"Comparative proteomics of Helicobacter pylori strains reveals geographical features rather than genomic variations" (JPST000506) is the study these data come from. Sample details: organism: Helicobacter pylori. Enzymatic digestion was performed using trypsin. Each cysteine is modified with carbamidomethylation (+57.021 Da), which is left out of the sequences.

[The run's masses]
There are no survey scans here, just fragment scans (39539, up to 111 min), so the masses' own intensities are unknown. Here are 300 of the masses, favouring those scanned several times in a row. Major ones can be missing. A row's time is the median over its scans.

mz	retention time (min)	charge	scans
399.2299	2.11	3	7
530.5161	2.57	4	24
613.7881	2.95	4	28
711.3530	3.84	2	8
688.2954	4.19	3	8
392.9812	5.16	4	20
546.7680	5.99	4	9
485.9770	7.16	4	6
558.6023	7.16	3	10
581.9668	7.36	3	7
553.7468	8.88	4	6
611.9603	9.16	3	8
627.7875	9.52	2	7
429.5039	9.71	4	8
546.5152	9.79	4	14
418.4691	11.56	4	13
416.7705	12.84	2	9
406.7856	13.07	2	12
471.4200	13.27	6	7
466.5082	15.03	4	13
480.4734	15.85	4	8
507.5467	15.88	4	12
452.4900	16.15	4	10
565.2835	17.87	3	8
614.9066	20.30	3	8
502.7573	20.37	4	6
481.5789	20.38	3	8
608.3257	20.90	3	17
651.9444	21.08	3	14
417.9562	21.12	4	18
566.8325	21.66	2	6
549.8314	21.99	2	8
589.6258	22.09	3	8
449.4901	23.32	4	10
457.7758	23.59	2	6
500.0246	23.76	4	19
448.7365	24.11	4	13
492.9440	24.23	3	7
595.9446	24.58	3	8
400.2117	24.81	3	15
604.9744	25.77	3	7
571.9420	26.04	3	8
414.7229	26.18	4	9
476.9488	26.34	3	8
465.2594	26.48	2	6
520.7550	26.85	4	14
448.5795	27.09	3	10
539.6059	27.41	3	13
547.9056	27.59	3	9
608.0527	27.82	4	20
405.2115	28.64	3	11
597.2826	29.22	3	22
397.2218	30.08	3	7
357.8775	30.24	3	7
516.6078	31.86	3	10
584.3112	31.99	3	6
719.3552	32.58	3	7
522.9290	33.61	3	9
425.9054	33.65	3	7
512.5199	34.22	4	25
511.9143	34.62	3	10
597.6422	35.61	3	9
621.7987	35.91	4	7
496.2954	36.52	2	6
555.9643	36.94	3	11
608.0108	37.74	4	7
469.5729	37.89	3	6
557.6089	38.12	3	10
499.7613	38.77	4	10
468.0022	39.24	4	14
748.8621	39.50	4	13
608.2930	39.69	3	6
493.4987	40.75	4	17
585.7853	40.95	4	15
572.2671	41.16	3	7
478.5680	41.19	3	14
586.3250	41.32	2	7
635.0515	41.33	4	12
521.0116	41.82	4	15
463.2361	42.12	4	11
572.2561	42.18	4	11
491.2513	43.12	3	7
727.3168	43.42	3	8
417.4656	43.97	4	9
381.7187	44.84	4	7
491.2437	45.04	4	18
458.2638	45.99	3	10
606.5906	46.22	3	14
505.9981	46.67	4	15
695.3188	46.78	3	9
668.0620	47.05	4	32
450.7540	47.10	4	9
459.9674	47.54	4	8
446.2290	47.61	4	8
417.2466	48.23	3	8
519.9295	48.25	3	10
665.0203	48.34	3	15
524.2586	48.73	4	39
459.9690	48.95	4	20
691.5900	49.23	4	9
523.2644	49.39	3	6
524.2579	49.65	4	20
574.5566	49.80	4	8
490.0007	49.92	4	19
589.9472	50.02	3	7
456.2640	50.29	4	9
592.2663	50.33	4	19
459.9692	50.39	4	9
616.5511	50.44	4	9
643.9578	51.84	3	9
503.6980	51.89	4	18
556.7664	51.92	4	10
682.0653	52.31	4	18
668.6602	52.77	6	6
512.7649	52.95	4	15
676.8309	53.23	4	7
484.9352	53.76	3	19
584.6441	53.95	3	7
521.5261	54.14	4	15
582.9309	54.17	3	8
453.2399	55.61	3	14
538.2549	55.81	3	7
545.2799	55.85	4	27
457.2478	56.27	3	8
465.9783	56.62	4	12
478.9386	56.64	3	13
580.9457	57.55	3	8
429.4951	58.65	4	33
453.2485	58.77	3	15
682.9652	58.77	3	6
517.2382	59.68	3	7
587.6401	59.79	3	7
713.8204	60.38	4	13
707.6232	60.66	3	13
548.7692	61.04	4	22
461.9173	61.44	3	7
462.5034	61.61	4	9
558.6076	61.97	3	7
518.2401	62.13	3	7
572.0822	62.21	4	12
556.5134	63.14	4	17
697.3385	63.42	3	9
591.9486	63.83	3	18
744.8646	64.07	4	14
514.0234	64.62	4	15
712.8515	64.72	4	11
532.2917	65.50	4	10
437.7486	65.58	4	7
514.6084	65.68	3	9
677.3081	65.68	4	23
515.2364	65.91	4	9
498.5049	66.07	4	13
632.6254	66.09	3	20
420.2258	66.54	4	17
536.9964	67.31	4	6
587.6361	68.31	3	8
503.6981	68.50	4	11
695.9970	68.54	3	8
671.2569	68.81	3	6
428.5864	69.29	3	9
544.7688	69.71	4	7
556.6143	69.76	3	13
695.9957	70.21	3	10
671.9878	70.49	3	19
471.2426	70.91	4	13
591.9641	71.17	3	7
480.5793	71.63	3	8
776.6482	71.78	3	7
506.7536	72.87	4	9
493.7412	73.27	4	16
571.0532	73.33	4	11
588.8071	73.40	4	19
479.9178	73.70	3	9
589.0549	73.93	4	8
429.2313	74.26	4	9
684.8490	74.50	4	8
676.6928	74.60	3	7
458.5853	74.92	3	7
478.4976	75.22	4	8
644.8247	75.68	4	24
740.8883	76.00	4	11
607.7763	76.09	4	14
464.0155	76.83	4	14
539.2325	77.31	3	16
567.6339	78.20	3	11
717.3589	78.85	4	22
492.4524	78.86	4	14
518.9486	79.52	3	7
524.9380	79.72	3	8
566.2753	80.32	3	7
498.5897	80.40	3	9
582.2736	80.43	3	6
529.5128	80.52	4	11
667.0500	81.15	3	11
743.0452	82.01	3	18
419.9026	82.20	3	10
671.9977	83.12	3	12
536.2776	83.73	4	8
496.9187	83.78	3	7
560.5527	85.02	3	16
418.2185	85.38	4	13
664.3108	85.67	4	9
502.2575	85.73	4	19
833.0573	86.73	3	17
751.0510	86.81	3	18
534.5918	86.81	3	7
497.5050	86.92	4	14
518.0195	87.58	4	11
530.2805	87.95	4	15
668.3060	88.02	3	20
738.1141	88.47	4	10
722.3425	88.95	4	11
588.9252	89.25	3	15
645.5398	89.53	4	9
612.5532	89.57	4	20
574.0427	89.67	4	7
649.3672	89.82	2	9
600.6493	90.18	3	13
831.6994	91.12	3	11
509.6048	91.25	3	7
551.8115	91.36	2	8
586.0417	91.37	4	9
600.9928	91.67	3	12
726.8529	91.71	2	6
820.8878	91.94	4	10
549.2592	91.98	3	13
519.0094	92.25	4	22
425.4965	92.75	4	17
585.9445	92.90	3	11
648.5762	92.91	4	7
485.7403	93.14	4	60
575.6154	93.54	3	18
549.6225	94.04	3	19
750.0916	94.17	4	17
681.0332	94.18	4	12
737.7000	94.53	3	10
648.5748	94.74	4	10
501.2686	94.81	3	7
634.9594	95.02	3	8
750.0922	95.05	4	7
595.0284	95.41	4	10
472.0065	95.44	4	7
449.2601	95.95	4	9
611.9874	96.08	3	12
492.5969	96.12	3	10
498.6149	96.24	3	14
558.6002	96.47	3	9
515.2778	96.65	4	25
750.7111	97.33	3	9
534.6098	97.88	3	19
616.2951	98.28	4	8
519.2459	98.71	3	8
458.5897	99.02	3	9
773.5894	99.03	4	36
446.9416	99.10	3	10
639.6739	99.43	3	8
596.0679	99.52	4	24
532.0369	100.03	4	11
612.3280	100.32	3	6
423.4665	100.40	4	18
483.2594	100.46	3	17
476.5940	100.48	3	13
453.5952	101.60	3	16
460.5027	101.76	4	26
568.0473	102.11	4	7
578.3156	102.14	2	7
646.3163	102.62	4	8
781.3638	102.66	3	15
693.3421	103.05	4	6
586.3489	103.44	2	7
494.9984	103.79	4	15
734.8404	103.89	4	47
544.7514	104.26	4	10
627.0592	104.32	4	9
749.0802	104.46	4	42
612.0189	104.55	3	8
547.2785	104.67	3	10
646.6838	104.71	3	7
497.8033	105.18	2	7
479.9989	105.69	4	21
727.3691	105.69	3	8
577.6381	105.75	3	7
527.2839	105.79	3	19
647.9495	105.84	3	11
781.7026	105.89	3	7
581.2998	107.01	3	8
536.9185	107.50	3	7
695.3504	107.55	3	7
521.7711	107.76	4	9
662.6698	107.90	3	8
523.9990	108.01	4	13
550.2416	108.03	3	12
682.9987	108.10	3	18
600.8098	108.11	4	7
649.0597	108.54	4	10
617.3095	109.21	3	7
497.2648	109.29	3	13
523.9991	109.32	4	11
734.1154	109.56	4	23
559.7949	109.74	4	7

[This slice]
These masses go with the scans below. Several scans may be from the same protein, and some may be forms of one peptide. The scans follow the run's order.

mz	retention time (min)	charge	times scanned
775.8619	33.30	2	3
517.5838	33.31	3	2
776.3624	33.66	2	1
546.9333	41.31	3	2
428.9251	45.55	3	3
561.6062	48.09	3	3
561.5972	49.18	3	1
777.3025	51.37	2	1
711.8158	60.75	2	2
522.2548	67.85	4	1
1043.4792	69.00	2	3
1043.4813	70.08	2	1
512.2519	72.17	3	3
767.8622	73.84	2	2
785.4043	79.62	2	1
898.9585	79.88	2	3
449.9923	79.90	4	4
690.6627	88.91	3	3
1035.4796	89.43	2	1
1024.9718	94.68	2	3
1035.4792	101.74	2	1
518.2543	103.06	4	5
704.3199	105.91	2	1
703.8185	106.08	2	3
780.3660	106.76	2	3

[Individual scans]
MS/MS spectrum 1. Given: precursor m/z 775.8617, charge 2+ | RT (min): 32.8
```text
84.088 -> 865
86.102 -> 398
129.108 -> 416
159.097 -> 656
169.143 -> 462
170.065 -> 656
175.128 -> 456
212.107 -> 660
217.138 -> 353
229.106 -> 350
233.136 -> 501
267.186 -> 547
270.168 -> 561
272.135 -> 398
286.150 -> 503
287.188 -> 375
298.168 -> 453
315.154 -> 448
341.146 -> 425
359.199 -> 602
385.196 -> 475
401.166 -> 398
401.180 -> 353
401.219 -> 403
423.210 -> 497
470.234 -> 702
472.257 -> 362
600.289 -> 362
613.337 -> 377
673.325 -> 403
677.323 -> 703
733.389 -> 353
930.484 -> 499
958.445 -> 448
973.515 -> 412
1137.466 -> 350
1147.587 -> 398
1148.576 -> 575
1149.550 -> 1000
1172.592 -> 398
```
Peak annotations: no ion series assigned
Suggested sequence: unassigned

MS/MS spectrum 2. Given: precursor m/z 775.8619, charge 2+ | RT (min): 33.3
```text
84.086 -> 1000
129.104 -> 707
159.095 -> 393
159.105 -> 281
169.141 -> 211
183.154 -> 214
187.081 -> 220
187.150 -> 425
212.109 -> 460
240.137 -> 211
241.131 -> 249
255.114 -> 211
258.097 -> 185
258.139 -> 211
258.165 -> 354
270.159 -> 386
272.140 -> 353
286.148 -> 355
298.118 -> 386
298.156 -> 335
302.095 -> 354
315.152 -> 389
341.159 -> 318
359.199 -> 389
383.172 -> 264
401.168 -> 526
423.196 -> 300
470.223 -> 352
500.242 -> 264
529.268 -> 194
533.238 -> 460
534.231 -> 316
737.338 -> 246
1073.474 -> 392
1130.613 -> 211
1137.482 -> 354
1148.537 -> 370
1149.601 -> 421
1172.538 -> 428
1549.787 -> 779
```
Peak annotations: y3 +M[+15.9949]EK = 423.196; y5 +WQ = 737.338; y9 = 1137.482; b4 = 529.268; y1-H2O = 129.104; y2-H2O = 258.139; y4-H2O = 533.238; y4-NH3 = 534.231; b2-NH3 = 298.156
Suggested sequence: KWVDADVWQM[+15.9949]EK
Confidence: strong
Could also be: -
Protein: Hydantoinase/oxoprolinase family protein (RGC53_06750, A0AAW8XF78)

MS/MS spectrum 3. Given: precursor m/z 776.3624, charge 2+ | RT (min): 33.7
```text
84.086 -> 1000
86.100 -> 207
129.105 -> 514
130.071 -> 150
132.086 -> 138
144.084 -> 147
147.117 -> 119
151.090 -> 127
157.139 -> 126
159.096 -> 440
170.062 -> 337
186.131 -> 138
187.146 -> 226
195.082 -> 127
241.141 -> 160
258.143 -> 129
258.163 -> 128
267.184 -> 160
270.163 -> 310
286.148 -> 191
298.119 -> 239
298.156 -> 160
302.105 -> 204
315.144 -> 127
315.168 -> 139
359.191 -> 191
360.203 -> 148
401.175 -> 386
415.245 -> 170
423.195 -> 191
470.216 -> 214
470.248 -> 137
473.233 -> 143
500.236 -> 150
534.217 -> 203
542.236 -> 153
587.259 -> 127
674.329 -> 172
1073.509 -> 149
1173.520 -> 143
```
Peak annotations: no ion series assigned
Suggested sequence: unassigned

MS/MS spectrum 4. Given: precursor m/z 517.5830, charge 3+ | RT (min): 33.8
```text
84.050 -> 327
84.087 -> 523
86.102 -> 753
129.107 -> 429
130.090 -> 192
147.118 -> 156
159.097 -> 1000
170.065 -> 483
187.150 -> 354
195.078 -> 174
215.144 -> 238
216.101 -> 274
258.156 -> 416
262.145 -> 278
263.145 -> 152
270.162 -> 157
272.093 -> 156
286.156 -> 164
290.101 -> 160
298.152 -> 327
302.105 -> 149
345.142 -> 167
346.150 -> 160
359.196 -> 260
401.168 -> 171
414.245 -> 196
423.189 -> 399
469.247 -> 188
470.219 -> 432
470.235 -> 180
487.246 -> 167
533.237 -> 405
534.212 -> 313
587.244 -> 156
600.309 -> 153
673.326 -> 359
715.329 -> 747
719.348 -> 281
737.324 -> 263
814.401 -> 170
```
Peak annotations: y3 +M[+15.9949]EK = 423.189; y5 +WQ = 737.324; b3 +KWV = 414.245; b5 +DA = 600.309; b6 +D = 715.329; b7 +V = 814.401; y4-CH4SO = 487.246; y4-H2O = 533.237; y4-NH3 = 534.212; y5-CH4SO = 673.326; b2-NH3 = 298.152; int. VDAD = 401.168
Suggested sequence: KWVDADVWQM[+15.9949]EK
Confidence: very strong
Could also be: -
Protein: Hydantoinase/oxoprolinase family protein (RGC53_06750, A0AAW8XF78)

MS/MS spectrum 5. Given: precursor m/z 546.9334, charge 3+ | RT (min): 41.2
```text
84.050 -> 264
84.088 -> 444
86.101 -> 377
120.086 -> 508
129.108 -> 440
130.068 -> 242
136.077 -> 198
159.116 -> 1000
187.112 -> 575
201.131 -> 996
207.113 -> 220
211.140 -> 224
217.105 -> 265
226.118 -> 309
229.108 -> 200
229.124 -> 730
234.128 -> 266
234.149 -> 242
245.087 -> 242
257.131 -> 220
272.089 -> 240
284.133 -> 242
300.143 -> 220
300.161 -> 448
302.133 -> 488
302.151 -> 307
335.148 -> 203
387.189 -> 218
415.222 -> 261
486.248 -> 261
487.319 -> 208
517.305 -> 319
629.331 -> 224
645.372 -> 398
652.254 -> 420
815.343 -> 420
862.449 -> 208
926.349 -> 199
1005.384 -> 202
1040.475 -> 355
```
Peak annotations: y2 +SK = 234.149; y6 = 652.254; y7 +Y = 815.343; y9 +PQ = 1040.475; b2 +SV = 187.112; b3 +D = 302.133; b4 +I = 415.222; b5 +A = 486.248; y8-NH3 = 926.349; b3-H2O = 284.133; a2 = 159.116; int. DIA = 300.161; imm. Y = 136.077
Suggested sequence: SVDIAIPQYSSDESK
Confidence: very strong
Could also be: -
Protein: a variant or close relative of Hydantoinase/oxoprolinase family protein (RGC53_06750, A0AAW8XF78)

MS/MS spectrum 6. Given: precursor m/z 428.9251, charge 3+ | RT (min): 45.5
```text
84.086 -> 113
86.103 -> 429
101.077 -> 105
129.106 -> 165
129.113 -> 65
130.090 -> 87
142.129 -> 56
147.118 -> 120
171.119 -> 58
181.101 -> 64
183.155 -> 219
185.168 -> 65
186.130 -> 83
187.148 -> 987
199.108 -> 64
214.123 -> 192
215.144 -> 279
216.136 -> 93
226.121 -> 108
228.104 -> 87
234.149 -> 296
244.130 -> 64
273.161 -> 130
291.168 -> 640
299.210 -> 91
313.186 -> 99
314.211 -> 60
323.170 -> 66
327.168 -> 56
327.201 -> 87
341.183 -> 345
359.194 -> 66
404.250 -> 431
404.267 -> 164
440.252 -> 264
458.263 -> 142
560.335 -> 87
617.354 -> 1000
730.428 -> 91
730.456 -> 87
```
Peak annotations: y1 +K = 147.118; y2 +S = 234.149; y3 +G = 291.168; y4 +I = 404.250; y6 +GV = 560.335; y7 +G = 617.354; y8 +I = 730.456; b2 +TI = 215.144; b3 +V = 314.211; b5 +SG = 458.263; y1-H2O = 129.106; y1-NH3 = 130.090; y2-H2O = 216.136; y3-H2O = 273.161; b5-H2O = 440.252; a2 = 187.148; int. GGV = 214.123; int. VSG-H2O = 226.121; int. VSG = 244.130; int. IGGV = 327.201; int. VSGP = 341.183
Suggested sequence: TIVSGPIGGVIGSK
Confidence: very strong
Could also be: -
Protein: Hydantoinase/oxoprolinase family protein (RGC53_06750, A0AAW8XF78)

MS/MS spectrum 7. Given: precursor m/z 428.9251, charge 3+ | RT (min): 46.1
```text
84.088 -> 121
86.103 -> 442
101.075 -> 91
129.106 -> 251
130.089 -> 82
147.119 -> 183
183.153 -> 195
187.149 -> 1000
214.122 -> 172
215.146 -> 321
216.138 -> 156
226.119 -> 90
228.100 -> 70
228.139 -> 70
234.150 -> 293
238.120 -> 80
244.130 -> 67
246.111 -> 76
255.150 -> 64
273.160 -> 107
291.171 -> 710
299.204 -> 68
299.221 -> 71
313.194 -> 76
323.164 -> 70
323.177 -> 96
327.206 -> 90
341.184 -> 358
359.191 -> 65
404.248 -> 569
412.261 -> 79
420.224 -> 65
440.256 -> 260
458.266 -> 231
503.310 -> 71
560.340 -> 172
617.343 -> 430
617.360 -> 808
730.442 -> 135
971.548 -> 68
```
The same precursor as scan 6. Recurring here: that scan's b2, b5, y2, y3, y4, y6, y7 and y8.
Peak annotations: y2 +SK = 234.150; y3 +G = 291.171; y4 +I = 404.248; y5 +V = 503.310; y6 +G = 560.340; y7 +G = 617.360; y8 +I = 730.442; y11 +SGP = 971.548; b2 +TI = 215.146; b5 +VSG = 458.266; y1-NH3 = 130.089; y2-H2O = 216.138; y3-H2O = 273.160; b5-H2O = 440.256; a2 = 187.149; int. GGV = 214.122; int. VSG-H2O = 226.119; int. VSG = 244.130; int. IGGV = 327.206; int. VSGP = 341.184
Suggested sequence: TIVSGPIGGVIGSK
Confidence: very strong
Could also be: -
Protein: Hydantoinase/oxoprolinase family protein (RGC53_06750, A0AAW8XF78)

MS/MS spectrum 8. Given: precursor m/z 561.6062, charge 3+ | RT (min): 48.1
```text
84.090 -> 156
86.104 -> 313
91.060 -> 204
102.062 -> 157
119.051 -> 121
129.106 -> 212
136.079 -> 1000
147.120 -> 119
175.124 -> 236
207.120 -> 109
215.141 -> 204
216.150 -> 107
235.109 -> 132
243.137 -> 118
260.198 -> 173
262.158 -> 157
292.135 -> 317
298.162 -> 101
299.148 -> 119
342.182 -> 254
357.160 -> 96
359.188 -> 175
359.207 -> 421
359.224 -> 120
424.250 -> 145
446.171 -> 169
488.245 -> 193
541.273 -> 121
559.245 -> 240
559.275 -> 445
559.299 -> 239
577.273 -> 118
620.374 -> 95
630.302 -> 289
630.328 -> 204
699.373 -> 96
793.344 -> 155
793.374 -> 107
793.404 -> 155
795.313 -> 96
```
Peak annotations: y1 +R = 175.124; y2 +S = 262.158; y3 +P = 359.207; y4 +E = 488.245; y5 +A = 559.275; y6 +A = 630.328; y7 +Y = 793.374; b5 = 577.273; y3-NH3 = 342.182; y5-H2O = 541.273; b4-H2O = 446.171; b5-H2O = 559.245; imm. Y = 136.079
Suggested sequence: M[+15.9949]NTTILEAYAAEPSR
Confidence: very strong
Could also be: -
Protein: Hydantoinase/oxoprolinase family protein (RGC53_06750, A0AAW8XF78)

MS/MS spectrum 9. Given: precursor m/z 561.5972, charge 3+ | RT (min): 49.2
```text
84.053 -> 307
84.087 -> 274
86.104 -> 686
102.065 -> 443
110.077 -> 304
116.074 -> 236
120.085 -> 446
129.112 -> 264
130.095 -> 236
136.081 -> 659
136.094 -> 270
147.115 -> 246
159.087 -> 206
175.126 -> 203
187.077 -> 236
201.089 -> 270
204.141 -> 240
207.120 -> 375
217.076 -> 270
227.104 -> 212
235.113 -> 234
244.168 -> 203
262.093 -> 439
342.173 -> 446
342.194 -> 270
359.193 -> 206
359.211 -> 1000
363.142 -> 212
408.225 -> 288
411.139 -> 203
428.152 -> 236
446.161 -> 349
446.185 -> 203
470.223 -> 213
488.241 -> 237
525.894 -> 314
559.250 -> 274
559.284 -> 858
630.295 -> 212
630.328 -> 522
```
The same precursor as scan 8. Recurring here: that scan's y1, y3, y4, y5 and y6.
Peak annotations: y1 +R = 175.126; y3 +PS = 359.211; y4 +E = 488.241; y5 +A = 559.284; y6 +A = 630.328; b2 +M[+15.9949]N = 262.093; b3 +T = 363.142; y3-NH3 = 342.173; y4-H2O = 470.223; b4-H2O = 446.161; b5-H2O = 559.250
Suggested sequence: M[+15.9949]NTTILEAYAAEPSR
Confidence: strong
Could also be: -
Protein: Hydantoinase/oxoprolinase family protein (RGC53_06750, A0AAW8XF78)

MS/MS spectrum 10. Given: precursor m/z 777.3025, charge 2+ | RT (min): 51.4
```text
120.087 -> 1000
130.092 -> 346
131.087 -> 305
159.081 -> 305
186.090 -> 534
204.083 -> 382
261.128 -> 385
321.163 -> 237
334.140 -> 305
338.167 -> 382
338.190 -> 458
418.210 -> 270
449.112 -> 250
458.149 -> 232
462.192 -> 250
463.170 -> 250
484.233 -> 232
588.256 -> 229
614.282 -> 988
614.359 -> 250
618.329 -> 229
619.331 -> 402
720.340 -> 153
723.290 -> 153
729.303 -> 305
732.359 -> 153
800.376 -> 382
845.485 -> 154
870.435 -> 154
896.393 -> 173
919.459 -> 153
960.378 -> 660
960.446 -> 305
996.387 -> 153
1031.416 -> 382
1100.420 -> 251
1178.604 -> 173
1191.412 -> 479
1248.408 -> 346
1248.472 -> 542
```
Peak annotations: y2 +YR = 338.190; y4 +FE = 614.282; y5 +D = 729.303; y6 +A = 800.376; y7 +C = 960.378; y8 +A = 1031.416; y9 +C = 1191.412; y10 +G = 1248.472; b2 +SA = 159.081; y2-NH3 = 321.163; int. ADF = 334.140
Suggested sequence: SAFGCACADFEYR
Confidence: very strong
Could also be: -
Protein: Hydantoinase/oxoprolinase family protein (RGC53_06750, A0AAW8XF78)

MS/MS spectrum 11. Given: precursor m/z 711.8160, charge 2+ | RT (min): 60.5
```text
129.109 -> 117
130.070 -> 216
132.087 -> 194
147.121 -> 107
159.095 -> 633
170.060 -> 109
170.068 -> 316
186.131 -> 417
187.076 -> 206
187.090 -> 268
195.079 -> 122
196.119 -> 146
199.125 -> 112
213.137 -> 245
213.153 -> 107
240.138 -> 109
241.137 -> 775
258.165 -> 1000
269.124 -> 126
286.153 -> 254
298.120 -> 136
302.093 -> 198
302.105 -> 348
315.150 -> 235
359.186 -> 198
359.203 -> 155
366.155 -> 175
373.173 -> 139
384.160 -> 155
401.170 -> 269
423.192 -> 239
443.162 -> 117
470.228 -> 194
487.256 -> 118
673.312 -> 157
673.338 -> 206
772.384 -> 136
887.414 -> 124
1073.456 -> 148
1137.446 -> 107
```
Peak annotations: y3 +M[+15.9949]EK = 423.192; y9 = 1137.446; b2 +WV = 286.153; b3 +D = 401.170; y3-CH4SO = 359.186; y4-CH4SO = 487.256; y5-CH4SO = 673.338; y7-CH4SO = 887.414; a1 = 159.095; a2 = 258.165; a3 = 373.173; int. DAD = 302.093
Suggested sequence: WVDADVWQM[+15.9949]EK
Confidence: strong
Could also be: -
Protein: Hydantoinase/oxoprolinase family protein (RGC53_06750, A0AAW8XF78)

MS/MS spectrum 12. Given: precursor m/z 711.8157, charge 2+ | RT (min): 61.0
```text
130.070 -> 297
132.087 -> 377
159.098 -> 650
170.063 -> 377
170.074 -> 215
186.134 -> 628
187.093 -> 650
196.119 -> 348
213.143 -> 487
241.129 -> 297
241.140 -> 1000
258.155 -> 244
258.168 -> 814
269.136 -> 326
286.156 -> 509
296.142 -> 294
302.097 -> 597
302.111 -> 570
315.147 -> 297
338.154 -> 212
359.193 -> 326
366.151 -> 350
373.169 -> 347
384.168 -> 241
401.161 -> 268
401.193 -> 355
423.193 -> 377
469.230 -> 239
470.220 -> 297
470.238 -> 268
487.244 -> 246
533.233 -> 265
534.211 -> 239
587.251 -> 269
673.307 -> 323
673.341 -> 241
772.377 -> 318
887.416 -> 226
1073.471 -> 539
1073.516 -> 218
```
Peak annotations: y3 +M[+15.9949]EK = 423.193; b2 +WV = 286.156; b3 +D = 401.193; b5 +AD = 587.251; y3-CH4SO = 359.193; y4-CH4SO = 487.244; y4-H2O = 533.233; y4-NH3 = 534.211; y7-CH4SO = 887.416; a1 = 159.098; a2 = 258.155
Suggested sequence: WVDADVWQM[+15.9949]EK
Confidence: strong
Could also be: -
Protein: Hydantoinase/oxoprolinase family protein (RGC53_06750, A0AAW8XF78)

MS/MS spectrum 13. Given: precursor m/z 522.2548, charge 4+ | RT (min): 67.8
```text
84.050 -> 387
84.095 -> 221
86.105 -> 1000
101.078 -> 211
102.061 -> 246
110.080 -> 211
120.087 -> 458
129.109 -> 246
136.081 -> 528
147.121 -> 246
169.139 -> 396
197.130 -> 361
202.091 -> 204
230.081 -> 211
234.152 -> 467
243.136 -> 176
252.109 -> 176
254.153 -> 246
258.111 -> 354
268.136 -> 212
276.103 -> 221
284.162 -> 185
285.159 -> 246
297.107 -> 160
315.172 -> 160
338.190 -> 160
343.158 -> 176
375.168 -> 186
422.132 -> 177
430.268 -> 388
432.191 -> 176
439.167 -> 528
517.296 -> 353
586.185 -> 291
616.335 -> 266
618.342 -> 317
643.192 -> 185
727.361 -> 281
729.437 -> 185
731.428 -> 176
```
Peak annotations: y2 +SK = 234.152; y4 +PV = 430.268; y5 +S = 517.296; y6 +T = 618.342; y7 +I = 731.428; b2 +M[+15.9949]Q = 276.103; b3 +Y = 439.167; b4 +M[+15.9949] = 586.185; b3-CH4SO = 375.168; b3-NH3 = 422.132; int. SPV = 284.162; int. LND = 343.158
Suggested sequence: M[+15.9949]QYM[+15.9949]GQLNDLEITSPVSK
Confidence: strong
Could also be: -
Protein: Hydantoinase/oxoprolinase family protein (RGC53_06750, A0AAW8XF78)

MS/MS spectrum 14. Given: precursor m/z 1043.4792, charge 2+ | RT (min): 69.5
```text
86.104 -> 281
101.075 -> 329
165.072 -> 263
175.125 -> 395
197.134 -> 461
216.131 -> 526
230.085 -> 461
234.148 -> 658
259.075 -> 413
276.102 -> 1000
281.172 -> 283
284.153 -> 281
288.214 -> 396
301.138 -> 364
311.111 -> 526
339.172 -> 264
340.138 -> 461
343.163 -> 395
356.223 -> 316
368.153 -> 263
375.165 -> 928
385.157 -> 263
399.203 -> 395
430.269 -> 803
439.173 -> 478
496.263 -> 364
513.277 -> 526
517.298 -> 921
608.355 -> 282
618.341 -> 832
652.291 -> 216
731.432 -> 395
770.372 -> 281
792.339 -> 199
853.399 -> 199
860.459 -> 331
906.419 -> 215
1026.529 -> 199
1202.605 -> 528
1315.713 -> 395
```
Same neutral mass as scan 13, at another charge, but 2 min later. The peaks in common include that scan's b2, b3, y2, y4, y5, y6 and y7.
Peak annotations: y2 +SK = 234.148; y4 +PV = 430.269; y5 +S = 517.298; y6 +T = 618.341; y7 +I = 731.432; y8 +E = 860.459; y11 +NDL = 1202.605; y12 +L = 1315.713; b2 +M[+15.9949]Q = 276.102; b3 +Y = 439.173; y2-H2O = 216.131; b2-NH3 = 259.075; b3-CH4SO = 375.165; int. YM[+15.9949] = 311.111; int. LND = 343.163; int. LEI = 356.223
Suggested sequence: M[+15.9949]QYM[+15.9949]GQLNDLEITSPVSK
Confidence: very strong
Could also be: -
Protein: Hydantoinase/oxoprolinase family protein (RGC53_06750, A0AAW8XF78)

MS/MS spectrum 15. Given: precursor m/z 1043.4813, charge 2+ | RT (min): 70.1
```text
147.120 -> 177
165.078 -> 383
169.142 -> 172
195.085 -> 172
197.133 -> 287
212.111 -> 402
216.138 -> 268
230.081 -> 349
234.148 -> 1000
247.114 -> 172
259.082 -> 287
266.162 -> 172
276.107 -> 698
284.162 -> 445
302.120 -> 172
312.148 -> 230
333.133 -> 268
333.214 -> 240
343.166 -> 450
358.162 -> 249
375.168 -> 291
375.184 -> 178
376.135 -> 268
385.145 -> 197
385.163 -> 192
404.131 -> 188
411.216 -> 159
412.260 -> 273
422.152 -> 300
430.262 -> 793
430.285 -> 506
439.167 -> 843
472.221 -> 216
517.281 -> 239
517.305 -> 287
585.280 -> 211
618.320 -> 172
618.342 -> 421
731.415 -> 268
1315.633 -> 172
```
Same precursor as scan 14. The peaks in common include scan 14's b2, b3, y2, y4, y5, y6 and y7.
Peak annotations: y2 +SK = 234.148; y3 +V = 333.214; y4 +P = 430.262; y5 +S = 517.305; y6 +T = 618.342; y7 +I = 731.415; b2 +M[+15.9949]Q = 276.107; b3 +Y = 439.167; y2-H2O = 216.138; y4-H2O = 412.260; b2-NH3 = 259.082; b3-CH4SO = 375.168; b3-NH3 = 422.152; int. PV = 197.133; int. ND = 230.081; int. SPV = 284.162; int. LND = 343.166; int. DLE = 358.162
Suggested sequence: M[+15.9949]QYM[+15.9949]GQLNDLEITSPVSK
Confidence: strong
Could also be: -
Protein: Hydantoinase/oxoprolinase family protein (RGC53_06750, A0AAW8XF78)

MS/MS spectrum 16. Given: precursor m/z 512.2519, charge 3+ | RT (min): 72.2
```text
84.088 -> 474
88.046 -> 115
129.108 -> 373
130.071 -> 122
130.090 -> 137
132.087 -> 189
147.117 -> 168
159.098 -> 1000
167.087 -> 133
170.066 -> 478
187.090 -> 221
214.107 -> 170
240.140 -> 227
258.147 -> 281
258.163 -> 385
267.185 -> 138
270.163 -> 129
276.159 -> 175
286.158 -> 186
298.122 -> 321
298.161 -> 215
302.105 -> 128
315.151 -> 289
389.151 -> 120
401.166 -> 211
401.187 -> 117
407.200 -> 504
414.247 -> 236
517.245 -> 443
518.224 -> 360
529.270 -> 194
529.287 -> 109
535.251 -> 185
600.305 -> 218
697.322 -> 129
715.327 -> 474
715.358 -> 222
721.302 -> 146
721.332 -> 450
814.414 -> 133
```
Relative to scan 4, this peptide measures about 15.99 Da lighter. The peaks in common include scan 4's b3, b5, b6 and b7. Shifted by that mass: scan 4's y3 to 407.200, y5 to 721.332.
Peak annotations: y1 +K = 147.117; y2 +E = 276.159; y3 +M = 407.200; y4 +Q = 535.251; y5 +W = 721.332; b3 +KWV = 414.247; b4 +D = 529.270; b5 +A = 600.305; b6 +D = 715.327; b7 +V = 814.414; y1-NH3 = 130.090; y2-H2O = 258.147; y2-NH3²⁺ = 130.071; y4-H2O = 517.245; y4-NH3 = 518.224; b2-NH3 = 298.161; b6-H2O = 697.322; int. WV-CO = 258.163; int. WV = 286.158; int. QME = 389.151; int. VDAD = 401.166
Suggested sequence: KWVDADVWQMEK
Confidence: very strong
Could also be: -
Protein: Hydantoinase/oxoprolinase family protein (RGC53_06750, A0AAW8XF78)

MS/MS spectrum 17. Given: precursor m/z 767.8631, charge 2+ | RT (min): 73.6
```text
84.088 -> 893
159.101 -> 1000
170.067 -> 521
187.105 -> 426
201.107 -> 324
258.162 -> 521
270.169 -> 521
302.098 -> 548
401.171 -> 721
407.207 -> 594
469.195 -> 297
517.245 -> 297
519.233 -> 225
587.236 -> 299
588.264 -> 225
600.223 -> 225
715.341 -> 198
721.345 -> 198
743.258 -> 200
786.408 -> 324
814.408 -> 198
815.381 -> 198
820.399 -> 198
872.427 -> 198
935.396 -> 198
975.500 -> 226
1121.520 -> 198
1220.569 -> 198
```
The same neutral mass as scan 16, in a different charge state. Recurring here: that scan's b6, b7, y3 and y5.
Peak annotations: y3 +MEK = 407.207; y5 +WQ = 721.345; y6 +V = 820.399; y7 +D = 935.396; y9 +DA = 1121.520; y10 +V = 1220.569; b6 = 715.341; b7 +V = 814.408; y4-H2O = 517.245; a7 = 786.408; int. DAD = 302.098; int. VDAD = 401.171
Suggested sequence: KWVDADVWQMEK
Confidence: very strong
Could also be: -
Protein: Hydantoinase/oxoprolinase family protein (RGC53_06750, A0AAW8XF78)

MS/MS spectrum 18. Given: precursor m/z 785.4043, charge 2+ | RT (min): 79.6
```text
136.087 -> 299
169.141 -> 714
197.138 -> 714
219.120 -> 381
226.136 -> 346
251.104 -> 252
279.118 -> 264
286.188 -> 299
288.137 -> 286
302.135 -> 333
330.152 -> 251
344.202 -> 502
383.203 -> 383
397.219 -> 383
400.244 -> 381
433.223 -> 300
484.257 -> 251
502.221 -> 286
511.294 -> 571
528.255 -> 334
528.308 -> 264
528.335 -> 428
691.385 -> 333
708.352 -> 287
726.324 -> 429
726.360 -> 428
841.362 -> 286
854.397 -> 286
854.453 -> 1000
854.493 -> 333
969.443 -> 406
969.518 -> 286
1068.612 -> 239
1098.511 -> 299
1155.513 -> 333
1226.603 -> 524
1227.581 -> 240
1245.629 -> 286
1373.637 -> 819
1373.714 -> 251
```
Peak annotations: y4 = 528.335; y5 +Y = 691.385; y6 +Y = 854.453; y7 +D = 969.443; y10 +ASV = 1226.603; y11 +F = 1373.714; b3 +PVF = 344.202; y2-NH3 = 286.188; y4-NH3 = 511.294; b4-H2O = 397.219; b5-H2O = 484.257; int. SVD = 302.135
Suggested sequence: PVFASVDYYPQRK
Confidence: very strong
Could also be: -
Protein: Hydantoinase/oxoprolinase family protein (RGC53_06750, A0AAW8XF78)

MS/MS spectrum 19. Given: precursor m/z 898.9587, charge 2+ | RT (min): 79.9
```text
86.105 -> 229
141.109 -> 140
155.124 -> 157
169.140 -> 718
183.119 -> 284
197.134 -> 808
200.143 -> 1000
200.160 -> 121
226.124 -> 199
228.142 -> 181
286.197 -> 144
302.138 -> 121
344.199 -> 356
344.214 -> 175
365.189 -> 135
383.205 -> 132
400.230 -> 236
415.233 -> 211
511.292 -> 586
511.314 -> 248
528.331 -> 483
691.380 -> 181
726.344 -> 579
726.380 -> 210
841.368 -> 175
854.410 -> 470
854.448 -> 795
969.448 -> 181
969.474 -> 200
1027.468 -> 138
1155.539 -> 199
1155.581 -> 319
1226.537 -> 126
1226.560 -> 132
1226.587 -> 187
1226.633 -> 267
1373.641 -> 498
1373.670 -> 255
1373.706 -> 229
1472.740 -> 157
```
Compared with scan 18, this peptide measures about 227.11 Da heavier. Recurring here: scan 18's y4, y5 and y6.
Peak annotations: y4 = 528.331; y5 +Y = 691.380; y6 +Y = 854.448; y7 +D = 969.474; y9 +SV = 1155.581; y10 +A = 1226.633; y11 +F = 1373.670; y12 +V = 1472.740; b2 +NI = 228.142; y2-NH3 = 286.197; y4-NH3 = 511.292; a2 = 200.143; int. SVD = 302.138; int. PVF = 344.199; int. PVFA = 415.233
Suggested sequence: NIPVFASVDYYPQRK
Confidence: very strong
Could also be: -
Protein: Hydantoinase/oxoprolinase family protein (RGC53_06750, A0AAW8XF78)

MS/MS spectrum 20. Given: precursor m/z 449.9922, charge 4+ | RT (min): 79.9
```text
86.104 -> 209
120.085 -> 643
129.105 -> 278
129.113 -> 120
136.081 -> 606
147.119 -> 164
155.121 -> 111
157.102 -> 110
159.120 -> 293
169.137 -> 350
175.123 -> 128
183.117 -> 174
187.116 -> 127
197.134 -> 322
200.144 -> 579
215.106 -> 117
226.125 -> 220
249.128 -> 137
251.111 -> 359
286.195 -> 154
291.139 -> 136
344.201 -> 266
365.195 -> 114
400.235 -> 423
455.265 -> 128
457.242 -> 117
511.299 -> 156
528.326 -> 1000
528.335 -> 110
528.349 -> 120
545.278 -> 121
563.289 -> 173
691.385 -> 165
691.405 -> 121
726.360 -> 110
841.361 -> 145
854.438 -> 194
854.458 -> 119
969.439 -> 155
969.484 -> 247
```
The same neutral mass as scan 19, in a different charge state and at about the same time. Shared peaks include that scan's y4, y5, y6 and y7.
Peak annotations: y4 = 528.326; y5 +Y = 691.385; y6 +Y = 854.458; y7 +D = 969.484; y1-H2O = 129.105; y2-NH3 = 286.195; y4-NH3 = 511.299; a2 = 200.144; int. PVF = 344.201; int. YPQR = 545.278; imm. R = 129.113
Suggested sequence: NIPVFASVDYYPQRK
Confidence: strong
Could also be: -
Protein: Hydantoinase/oxoprolinase family protein (RGC53_06750, A0AAW8XF78)

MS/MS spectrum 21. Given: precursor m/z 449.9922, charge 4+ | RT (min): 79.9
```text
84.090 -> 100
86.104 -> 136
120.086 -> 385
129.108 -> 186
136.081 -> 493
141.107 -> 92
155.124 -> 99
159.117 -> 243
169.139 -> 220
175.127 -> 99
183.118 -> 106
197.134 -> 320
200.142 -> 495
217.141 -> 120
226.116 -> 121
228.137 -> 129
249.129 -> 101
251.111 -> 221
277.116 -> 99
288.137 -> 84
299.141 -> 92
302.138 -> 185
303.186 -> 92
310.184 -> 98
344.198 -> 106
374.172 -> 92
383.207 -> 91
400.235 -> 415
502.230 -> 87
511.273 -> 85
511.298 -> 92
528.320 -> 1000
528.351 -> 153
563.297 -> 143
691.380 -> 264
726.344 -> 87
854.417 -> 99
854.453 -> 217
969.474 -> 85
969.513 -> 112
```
The same precursor as scan 20 and at about the same time. The peaks in common include that scan's y4, y5, y6 and y7.
Peak annotations: y4 = 528.320; y5 +Y = 691.380; y6 +Y = 854.453; y7 +D = 969.474; b2 +NI = 228.137; y4-NH3 = 511.298; a2 = 200.142; int. SVD = 302.138; int. PVF = 344.198
Suggested sequence: NIPVFASVDYYPQRK
Confidence: strong
Could also be: -
Protein: Hydantoinase/oxoprolinase family protein (RGC53_06750, A0AAW8XF78)

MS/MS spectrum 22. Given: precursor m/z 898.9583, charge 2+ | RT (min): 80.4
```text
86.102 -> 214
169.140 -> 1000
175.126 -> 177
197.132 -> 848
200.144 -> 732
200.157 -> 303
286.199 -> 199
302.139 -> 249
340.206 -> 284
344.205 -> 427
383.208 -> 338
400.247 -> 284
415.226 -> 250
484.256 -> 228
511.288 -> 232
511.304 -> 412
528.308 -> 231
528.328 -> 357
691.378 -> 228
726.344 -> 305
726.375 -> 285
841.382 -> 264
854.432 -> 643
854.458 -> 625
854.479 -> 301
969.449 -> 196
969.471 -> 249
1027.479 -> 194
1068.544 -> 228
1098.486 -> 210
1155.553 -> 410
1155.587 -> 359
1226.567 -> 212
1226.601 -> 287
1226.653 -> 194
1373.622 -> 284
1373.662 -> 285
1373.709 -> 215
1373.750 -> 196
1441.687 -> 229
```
Same precursor as scan 19. The peaks in common include scan 19's y4, y5, y6, y7, y9 and y11.
Peak annotations: y4 = 528.328; y5 +Y = 691.378; y6 +Y = 854.458; y7 +D = 969.471; y8 +V = 1068.544; y9 +S = 1155.587; y10 +A = 1226.601; y11 +F = 1373.662; y4-NH3 = 511.304; a2 = 200.144; int. PVFA = 415.226
Suggested sequence: NIPVFASVDYYPQRK
Confidence: very strong
Could also be: -
Protein: Hydantoinase/oxoprolinase family protein (RGC53_06750, A0AAW8XF78)

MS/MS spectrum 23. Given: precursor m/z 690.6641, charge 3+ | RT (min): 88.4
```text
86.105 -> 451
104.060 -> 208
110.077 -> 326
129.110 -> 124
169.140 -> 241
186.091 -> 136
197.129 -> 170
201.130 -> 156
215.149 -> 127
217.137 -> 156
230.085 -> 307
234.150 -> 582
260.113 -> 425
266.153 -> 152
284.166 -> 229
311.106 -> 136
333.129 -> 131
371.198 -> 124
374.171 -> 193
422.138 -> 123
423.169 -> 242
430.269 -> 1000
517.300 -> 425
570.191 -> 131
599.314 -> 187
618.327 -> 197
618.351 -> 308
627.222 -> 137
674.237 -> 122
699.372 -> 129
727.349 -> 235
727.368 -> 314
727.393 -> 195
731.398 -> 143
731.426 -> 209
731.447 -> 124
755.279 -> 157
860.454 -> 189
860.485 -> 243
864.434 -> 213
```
Relative to scan 14, the neutral mass is about 15.97 Da lighter. The peaks in common include that scan's y2, y4, y5, y6 and y7.
Peak annotations: y2 +SK = 234.150; y4 +PV = 430.269; y5 +S = 517.300; y6 +T = 618.351; y7 +I = 731.426; y8 +E = 860.485; b2 +MQ = 260.113; b3 +Y = 423.169; b4 +M[+15.9949] = 570.191; b5 +G = 627.222; b6 +Q = 755.279; int. GQ = 186.091; int. PV = 197.129; int. SPV-H2O = 266.153; int. SPV = 284.166; int. YM[+15.9949] = 311.106; int. M[+15.9949]GQ = 333.129; int. SPVS = 371.198
Suggested sequence: MQYM[+15.9949]GQLNDLEITSPVSK
Confidence: very strong
Could also be: -
Protein: Hydantoinase/oxoprolinase family protein (RGC53_06750, A0AAW8XF78)

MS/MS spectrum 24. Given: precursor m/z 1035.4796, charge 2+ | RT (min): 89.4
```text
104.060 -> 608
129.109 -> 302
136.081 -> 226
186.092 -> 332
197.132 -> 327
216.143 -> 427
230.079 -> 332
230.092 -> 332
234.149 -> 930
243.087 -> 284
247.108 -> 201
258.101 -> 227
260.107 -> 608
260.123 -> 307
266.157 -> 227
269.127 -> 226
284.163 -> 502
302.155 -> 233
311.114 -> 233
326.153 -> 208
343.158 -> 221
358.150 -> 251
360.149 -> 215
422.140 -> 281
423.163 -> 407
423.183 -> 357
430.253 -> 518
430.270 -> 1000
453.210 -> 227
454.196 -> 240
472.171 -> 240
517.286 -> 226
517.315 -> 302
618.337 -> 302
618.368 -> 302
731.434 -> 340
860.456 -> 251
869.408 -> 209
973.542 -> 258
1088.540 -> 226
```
Same neutral mass as scan 23, at another charge. Shared peaks include scan 23's b2, b3, y2, y4, y6 and y7.
Peak annotations: y2 +SK = 234.149; y4 +PV = 430.270; y5 +S = 517.286; y6 +T = 618.337; y7 +I = 731.434; y8 +E = 860.456; y9 +L = 973.542; y10 +D = 1088.540; b2 +MQ = 260.107; b3 +Y = 423.163; y2-H2O = 216.143; b2-NH3 = 243.087; int. LND = 343.158
Suggested sequence: MQYM[+15.9949]GQLNDLEITSPVSK
Confidence: very strong
Could also be: -
Protein: Hydantoinase/oxoprolinase family protein (RGC53_06750, A0AAW8XF78)

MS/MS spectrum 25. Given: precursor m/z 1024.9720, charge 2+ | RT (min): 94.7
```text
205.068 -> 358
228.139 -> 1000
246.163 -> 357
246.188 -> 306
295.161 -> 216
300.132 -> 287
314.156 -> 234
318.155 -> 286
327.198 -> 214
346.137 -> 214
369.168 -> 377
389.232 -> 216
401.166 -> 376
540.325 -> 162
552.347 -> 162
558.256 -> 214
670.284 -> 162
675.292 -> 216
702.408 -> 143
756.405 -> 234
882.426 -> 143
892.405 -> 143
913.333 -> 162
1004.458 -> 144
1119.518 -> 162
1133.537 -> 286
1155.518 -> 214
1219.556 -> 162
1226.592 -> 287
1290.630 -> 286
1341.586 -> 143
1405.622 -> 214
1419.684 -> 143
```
Peak annotations: y2 +VK = 246.188; y4 +FF = 540.325; y6 +DT = 756.405; y8 +M[+15.9949]T = 1004.458; y11 +GGT = 1219.556; y12 +A = 1290.630; y13 +D = 1405.622; b2 +VQ = 228.139; b3 +V = 327.198; int. M[+15.9949]GI = 318.155
Suggested sequence: VQVM[+15.9949]GIDAGGTM[+15.9949]TDTFFVK
Confidence: very strong
Could also be: -
Protein: Hydantoinase/oxoprolinase family protein (RGC53_06750, A0AAW8XF78)

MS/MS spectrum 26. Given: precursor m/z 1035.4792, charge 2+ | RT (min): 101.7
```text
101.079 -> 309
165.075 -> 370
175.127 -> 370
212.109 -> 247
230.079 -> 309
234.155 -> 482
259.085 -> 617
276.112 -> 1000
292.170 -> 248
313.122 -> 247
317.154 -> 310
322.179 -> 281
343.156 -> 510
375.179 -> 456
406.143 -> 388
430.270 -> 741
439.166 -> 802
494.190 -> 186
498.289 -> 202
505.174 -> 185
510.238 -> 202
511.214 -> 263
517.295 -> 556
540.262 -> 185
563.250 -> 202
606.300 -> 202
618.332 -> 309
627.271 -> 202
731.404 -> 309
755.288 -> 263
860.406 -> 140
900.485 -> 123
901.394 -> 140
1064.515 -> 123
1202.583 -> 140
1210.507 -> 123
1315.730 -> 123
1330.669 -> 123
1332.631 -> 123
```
Same precursor as scan 24, but 12 min later. A modification may sit on another residue here, which would move the fragments between the two sites. The peaks in common include that scan's y4, y5 and y6.
Peak annotations: y4 = 430.270; y5 +S = 517.295; y6 +T = 618.332; y7 +I = 731.404; y11 = 1202.583; y12 +L = 1315.730; b2 +M[+15.9949]Q = 276.112; b3 +Y = 439.166; b6 +MGQ = 755.288; b10 = 1210.507; int. LND = 343.156
Suggested sequence: M[+15.9949]QYMGQLNDLEITSPVSK
Confidence: very strong
Could also be: -
Protein: Hydantoinase/oxoprolinase family protein (RGC53_06750, A0AAW8XF78)

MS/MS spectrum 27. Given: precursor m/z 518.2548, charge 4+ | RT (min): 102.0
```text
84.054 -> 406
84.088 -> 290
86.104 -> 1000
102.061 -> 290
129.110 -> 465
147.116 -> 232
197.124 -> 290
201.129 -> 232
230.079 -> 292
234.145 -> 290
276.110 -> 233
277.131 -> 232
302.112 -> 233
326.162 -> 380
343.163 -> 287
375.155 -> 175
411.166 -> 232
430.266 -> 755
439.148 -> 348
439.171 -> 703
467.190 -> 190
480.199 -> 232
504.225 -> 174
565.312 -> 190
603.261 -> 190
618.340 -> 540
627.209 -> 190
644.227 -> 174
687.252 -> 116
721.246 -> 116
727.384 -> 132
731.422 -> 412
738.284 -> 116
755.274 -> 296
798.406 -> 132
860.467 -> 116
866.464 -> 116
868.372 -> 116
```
Same neutral mass as scan 23, in a different charge state, but 14 min later. A modification may sit on another residue here, which would move the fragments between the two sites. The peaks in common include scan 23's b5, b6, y2, y4, y6, y7 and y8.
Peak annotations: y1 +K = 147.116; y2 +S = 234.145; y4 +PV = 430.266; y6 +TS = 618.340; y7 +I = 731.422; y8 +E = 860.467; b2 +M[+15.9949]Q = 276.110; b3 +Y = 439.171; b5 +MG = 627.209; b6 +Q = 755.274; b7 +L = 868.372; b6-NH3 = 738.284; a3 = 411.166; int. LND = 343.163
Suggested sequence: M[+15.9949]QYMGQLNDLEITSPVSK
Confidence: strong
Could also be: -
Protein: Hydantoinase/oxoprolinase family protein (RGC53_06750, A0AAW8XF78)

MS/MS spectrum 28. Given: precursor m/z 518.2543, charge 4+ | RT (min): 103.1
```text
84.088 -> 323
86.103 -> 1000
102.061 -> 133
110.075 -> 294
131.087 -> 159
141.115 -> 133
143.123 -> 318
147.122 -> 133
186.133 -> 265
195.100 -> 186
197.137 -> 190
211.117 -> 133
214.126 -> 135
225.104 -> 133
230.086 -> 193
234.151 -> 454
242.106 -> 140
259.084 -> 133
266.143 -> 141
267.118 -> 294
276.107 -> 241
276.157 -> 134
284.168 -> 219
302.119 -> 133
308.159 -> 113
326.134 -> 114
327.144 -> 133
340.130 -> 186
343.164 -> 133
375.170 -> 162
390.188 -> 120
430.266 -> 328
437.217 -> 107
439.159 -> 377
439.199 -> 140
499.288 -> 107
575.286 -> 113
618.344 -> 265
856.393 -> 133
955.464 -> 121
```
The same precursor as scan 27. Recurring here: that scan's b2, y2, y4 and y6.
Peak annotations: y2 +SK = 234.151; y4 +PV = 430.266; y6 +TS = 618.344; b2 +M[+15.9949]Q = 276.107; b3 +Y = 439.159; y5-H2O = 499.288; b2-NH3 = 259.084; b3-CH4SO = 375.170; int. LND = 343.164
Suggested sequence: M[+15.9949]QYMGQLNDLEITSPVSK
Confidence: strong
Could also be: -
Protein: Hydantoinase/oxoprolinase family protein (RGC53_06750, A0AAW8XF78)

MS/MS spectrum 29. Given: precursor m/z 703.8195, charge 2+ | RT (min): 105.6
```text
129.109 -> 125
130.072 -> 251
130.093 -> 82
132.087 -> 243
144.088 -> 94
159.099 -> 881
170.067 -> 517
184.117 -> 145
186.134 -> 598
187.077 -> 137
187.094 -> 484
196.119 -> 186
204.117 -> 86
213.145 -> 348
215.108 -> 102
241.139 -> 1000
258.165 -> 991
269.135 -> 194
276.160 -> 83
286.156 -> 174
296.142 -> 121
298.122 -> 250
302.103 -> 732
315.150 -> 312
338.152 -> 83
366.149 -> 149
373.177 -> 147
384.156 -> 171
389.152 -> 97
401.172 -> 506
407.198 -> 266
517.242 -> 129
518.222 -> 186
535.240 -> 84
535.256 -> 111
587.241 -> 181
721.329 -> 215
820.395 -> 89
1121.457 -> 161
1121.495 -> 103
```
Compared with scan 12, this peptide measures about 15.99 Da lighter. The peaks in common include that scan's b2 and b5. Moved by the same mass: that scan's y3 to 407.198.
Peak annotations: y2 +EK = 276.160; y3 +M = 407.198; y4 +Q = 535.256; y5 +W = 721.329; y6 +V = 820.395; y9 +DAD = 1121.495; b2 +WV = 286.156; b3 +D = 401.172; b5 +AD = 587.241; y4-H2O = 517.242; y4-NH3 = 518.222; a2 = 258.165; a3 = 373.177; int. DAD = 302.103; int. QME = 389.152
Suggested sequence: WVDADVWQMEK
Confidence: very strong
Could also be: -
Protein: Hydantoinase/oxoprolinase family protein (RGC53_06750, A0AAW8XF78)

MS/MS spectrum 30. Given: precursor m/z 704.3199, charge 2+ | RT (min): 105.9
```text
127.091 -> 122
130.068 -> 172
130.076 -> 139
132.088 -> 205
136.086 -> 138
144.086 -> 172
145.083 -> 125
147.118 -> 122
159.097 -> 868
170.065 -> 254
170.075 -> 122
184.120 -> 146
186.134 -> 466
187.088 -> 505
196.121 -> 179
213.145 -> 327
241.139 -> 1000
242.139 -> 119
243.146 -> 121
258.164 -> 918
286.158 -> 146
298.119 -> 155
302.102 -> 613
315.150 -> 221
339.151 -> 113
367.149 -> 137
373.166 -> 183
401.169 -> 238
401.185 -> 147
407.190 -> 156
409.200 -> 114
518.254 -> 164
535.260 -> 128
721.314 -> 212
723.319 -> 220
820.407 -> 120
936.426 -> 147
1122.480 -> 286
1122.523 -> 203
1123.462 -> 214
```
Peak annotations: y1 +K = 147.118; y3 +ME = 407.190; y4 +Q = 535.260; y6 +VW = 820.407; b2 +WV = 286.158; b3 +D = 401.185; a1 = 159.097; a2 = 258.164; int. DAD = 302.102; int. VDAD = 401.169
Suggested sequence: WVDADVWQMEK as its M+1 isotope
Confidence: weak
Could also be: -
Protein: Hydantoinase/oxoprolinase family protein (RGC53_06750, A0AAW8XF78), if the peptide is right

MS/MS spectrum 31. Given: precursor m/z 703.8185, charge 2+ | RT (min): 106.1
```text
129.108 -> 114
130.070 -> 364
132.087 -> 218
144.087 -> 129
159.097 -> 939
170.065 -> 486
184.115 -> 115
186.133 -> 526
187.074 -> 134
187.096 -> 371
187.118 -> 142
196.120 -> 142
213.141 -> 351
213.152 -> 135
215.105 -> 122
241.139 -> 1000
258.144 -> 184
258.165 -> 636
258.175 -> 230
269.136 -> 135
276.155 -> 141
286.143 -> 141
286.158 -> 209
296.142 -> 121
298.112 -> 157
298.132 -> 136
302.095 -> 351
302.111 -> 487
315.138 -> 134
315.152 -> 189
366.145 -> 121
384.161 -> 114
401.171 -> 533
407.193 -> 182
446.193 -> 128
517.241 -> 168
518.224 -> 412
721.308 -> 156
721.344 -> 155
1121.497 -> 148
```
Same precursor as scan 29. The peaks in common include that scan's b2, b3, y2, y3, y5 and y9.
Peak annotations: y2 +EK = 276.155; y3 +M = 407.193; y5 +WQ = 721.344; y9 = 1121.497; b2 +WV = 286.158; b3 +D = 401.171; y2-H2O = 258.144; y4-H2O = 517.241; y4-NH3 = 518.224; a1 = 159.097; a2 = 258.165; int. VDA = 286.143; int. DAD = 302.095; int. WQM = 446.193
Suggested sequence: WVDADVWQMEK
Confidence: very strong
Could also be: -
Protein: Hydantoinase/oxoprolinase family protein (RGC53_06750, A0AAW8XF78)

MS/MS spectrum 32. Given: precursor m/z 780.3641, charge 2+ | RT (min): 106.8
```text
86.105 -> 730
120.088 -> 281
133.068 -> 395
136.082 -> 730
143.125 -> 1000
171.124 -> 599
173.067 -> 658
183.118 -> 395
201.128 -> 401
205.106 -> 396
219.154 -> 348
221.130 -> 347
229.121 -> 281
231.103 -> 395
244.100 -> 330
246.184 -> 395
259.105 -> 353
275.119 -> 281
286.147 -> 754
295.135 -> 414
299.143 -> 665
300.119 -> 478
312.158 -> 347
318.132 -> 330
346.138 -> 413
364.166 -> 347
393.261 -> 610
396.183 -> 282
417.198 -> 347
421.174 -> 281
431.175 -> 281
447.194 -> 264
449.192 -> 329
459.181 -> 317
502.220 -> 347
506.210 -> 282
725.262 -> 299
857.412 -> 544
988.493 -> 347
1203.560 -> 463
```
Peak annotations: y2 +VK = 246.184; y3 +F = 393.261; y7 = 857.412; y8 +M = 988.493; y11 +GGT = 1203.560; b3 +GID = 286.147; b5-H2O = 396.183; a2 = 143.125
Suggested sequence: GIDAGGTMTDTFFVK
Confidence: strong
Could also be: -
Protein: Hydantoinase/oxoprolinase family protein (RGC53_06750, A0AAW8XF78)

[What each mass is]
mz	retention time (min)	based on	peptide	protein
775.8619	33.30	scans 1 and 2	KWVDADVWQM[+15.9949]EK	Hydantoinase/oxoprolinase family protein (A0AAW8XF78)
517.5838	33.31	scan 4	KWVDADVWQM[+15.9949]EK	Hydantoinase/oxoprolinase family protein (A0AAW8XF78)
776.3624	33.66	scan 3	unlabelled	-
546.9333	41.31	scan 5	SVDIAIPQYSSDESK	a variant or close relative of Hydantoinase/oxoprolinase family protein (A0AAW8XF78)
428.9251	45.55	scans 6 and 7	TIVSGPIGGVIGSK	Hydantoinase/oxoprolinase family protein (A0AAW8XF78)
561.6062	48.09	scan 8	M[+15.9949]NTTILEAYAAEPSR	Hydantoinase/oxoprolinase family protein (A0AAW8XF78)
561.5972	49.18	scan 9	M[+15.9949]NTTILEAYAAEPSR	Hydantoinase/oxoprolinase family protein (A0AAW8XF78)
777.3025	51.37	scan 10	SAFGCACADFEYR	Hydantoinase/oxoprolinase family protein (A0AAW8XF78)
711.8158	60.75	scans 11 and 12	WVDADVWQM[+15.9949]EK	Hydantoinase/oxoprolinase family protein (A0AAW8XF78)
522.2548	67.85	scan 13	M[+15.9949]QYM[+15.9949]GQLNDLEITSPVSK	Hydantoinase/oxoprolinase family protein (A0AAW8XF78)
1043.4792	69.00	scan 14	M[+15.9949]QYM[+15.9949]GQLNDLEITSPVSK	Hydantoinase/oxoprolinase family protein (A0AAW8XF78)
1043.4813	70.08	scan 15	M[+15.9949]QYM[+15.9949]GQLNDLEITSPVSK	Hydantoinase/oxoprolinase family protein (A0AAW8XF78)
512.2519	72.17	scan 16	KWVDADVWQMEK	Hydantoinase/oxoprolinase family protein (A0AAW8XF78)
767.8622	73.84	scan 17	KWVDADVWQMEK	Hydantoinase/oxoprolinase family protein (A0AAW8XF78)
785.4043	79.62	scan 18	PVFASVDYYPQRK	Hydantoinase/oxoprolinase family protein (A0AAW8XF78)
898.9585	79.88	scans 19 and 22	NIPVFASVDYYPQRK	Hydantoinase/oxoprolinase family protein (A0AAW8XF78)
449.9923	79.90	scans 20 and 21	NIPVFASVDYYPQRK	Hydantoinase/oxoprolinase family protein (A0AAW8XF78)
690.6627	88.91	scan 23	MQYM[+15.9949]GQLNDLEITSPVSK	Hydantoinase/oxoprolinase family protein (A0AAW8XF78)
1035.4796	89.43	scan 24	MQYM[+15.9949]GQLNDLEITSPVSK	Hydantoinase/oxoprolinase family protein (A0AAW8XF78)
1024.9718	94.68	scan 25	VQVM[+15.9949]GIDAGGTM[+15.9949]TDTFFVK	Hydantoinase/oxoprolinase family protein (A0AAW8XF78)
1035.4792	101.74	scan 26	M[+15.9949]QYMGQLNDLEITSPVSK	Hydantoinase/oxoprolinase family protein (A0AAW8XF78)
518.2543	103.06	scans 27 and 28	M[+15.9949]QYMGQLNDLEITSPVSK	Hydantoinase/oxoprolinase family protein (A0AAW8XF78)
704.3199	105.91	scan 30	WVDADVWQMEK as its M+1 isotope (uncertain)	Hydantoinase/oxoprolinase family protein (A0AAW8XF78), if the peptide is right
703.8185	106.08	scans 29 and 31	WVDADVWQMEK	Hydantoinase/oxoprolinase family protein (A0AAW8XF78)
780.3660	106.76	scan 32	GIDAGGTMTDTFFVK	Hydantoinase/oxoprolinase family protein (A0AAW8XF78)

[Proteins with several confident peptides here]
- Scans 2, 4, 5, 6, 7, 8, 9, 10, 11, 12, 13, 14, 15, 16, 17, 18, 19, 20, 21, 22, 23, 24, 25, 26, 27, 28, 29, 31 and 32: 11 peptides of Hydantoinase/oxoprolinase family protein (RGC53_06750, A0AAW8XF78) or of its close relatives. Scan 30 may belong here too.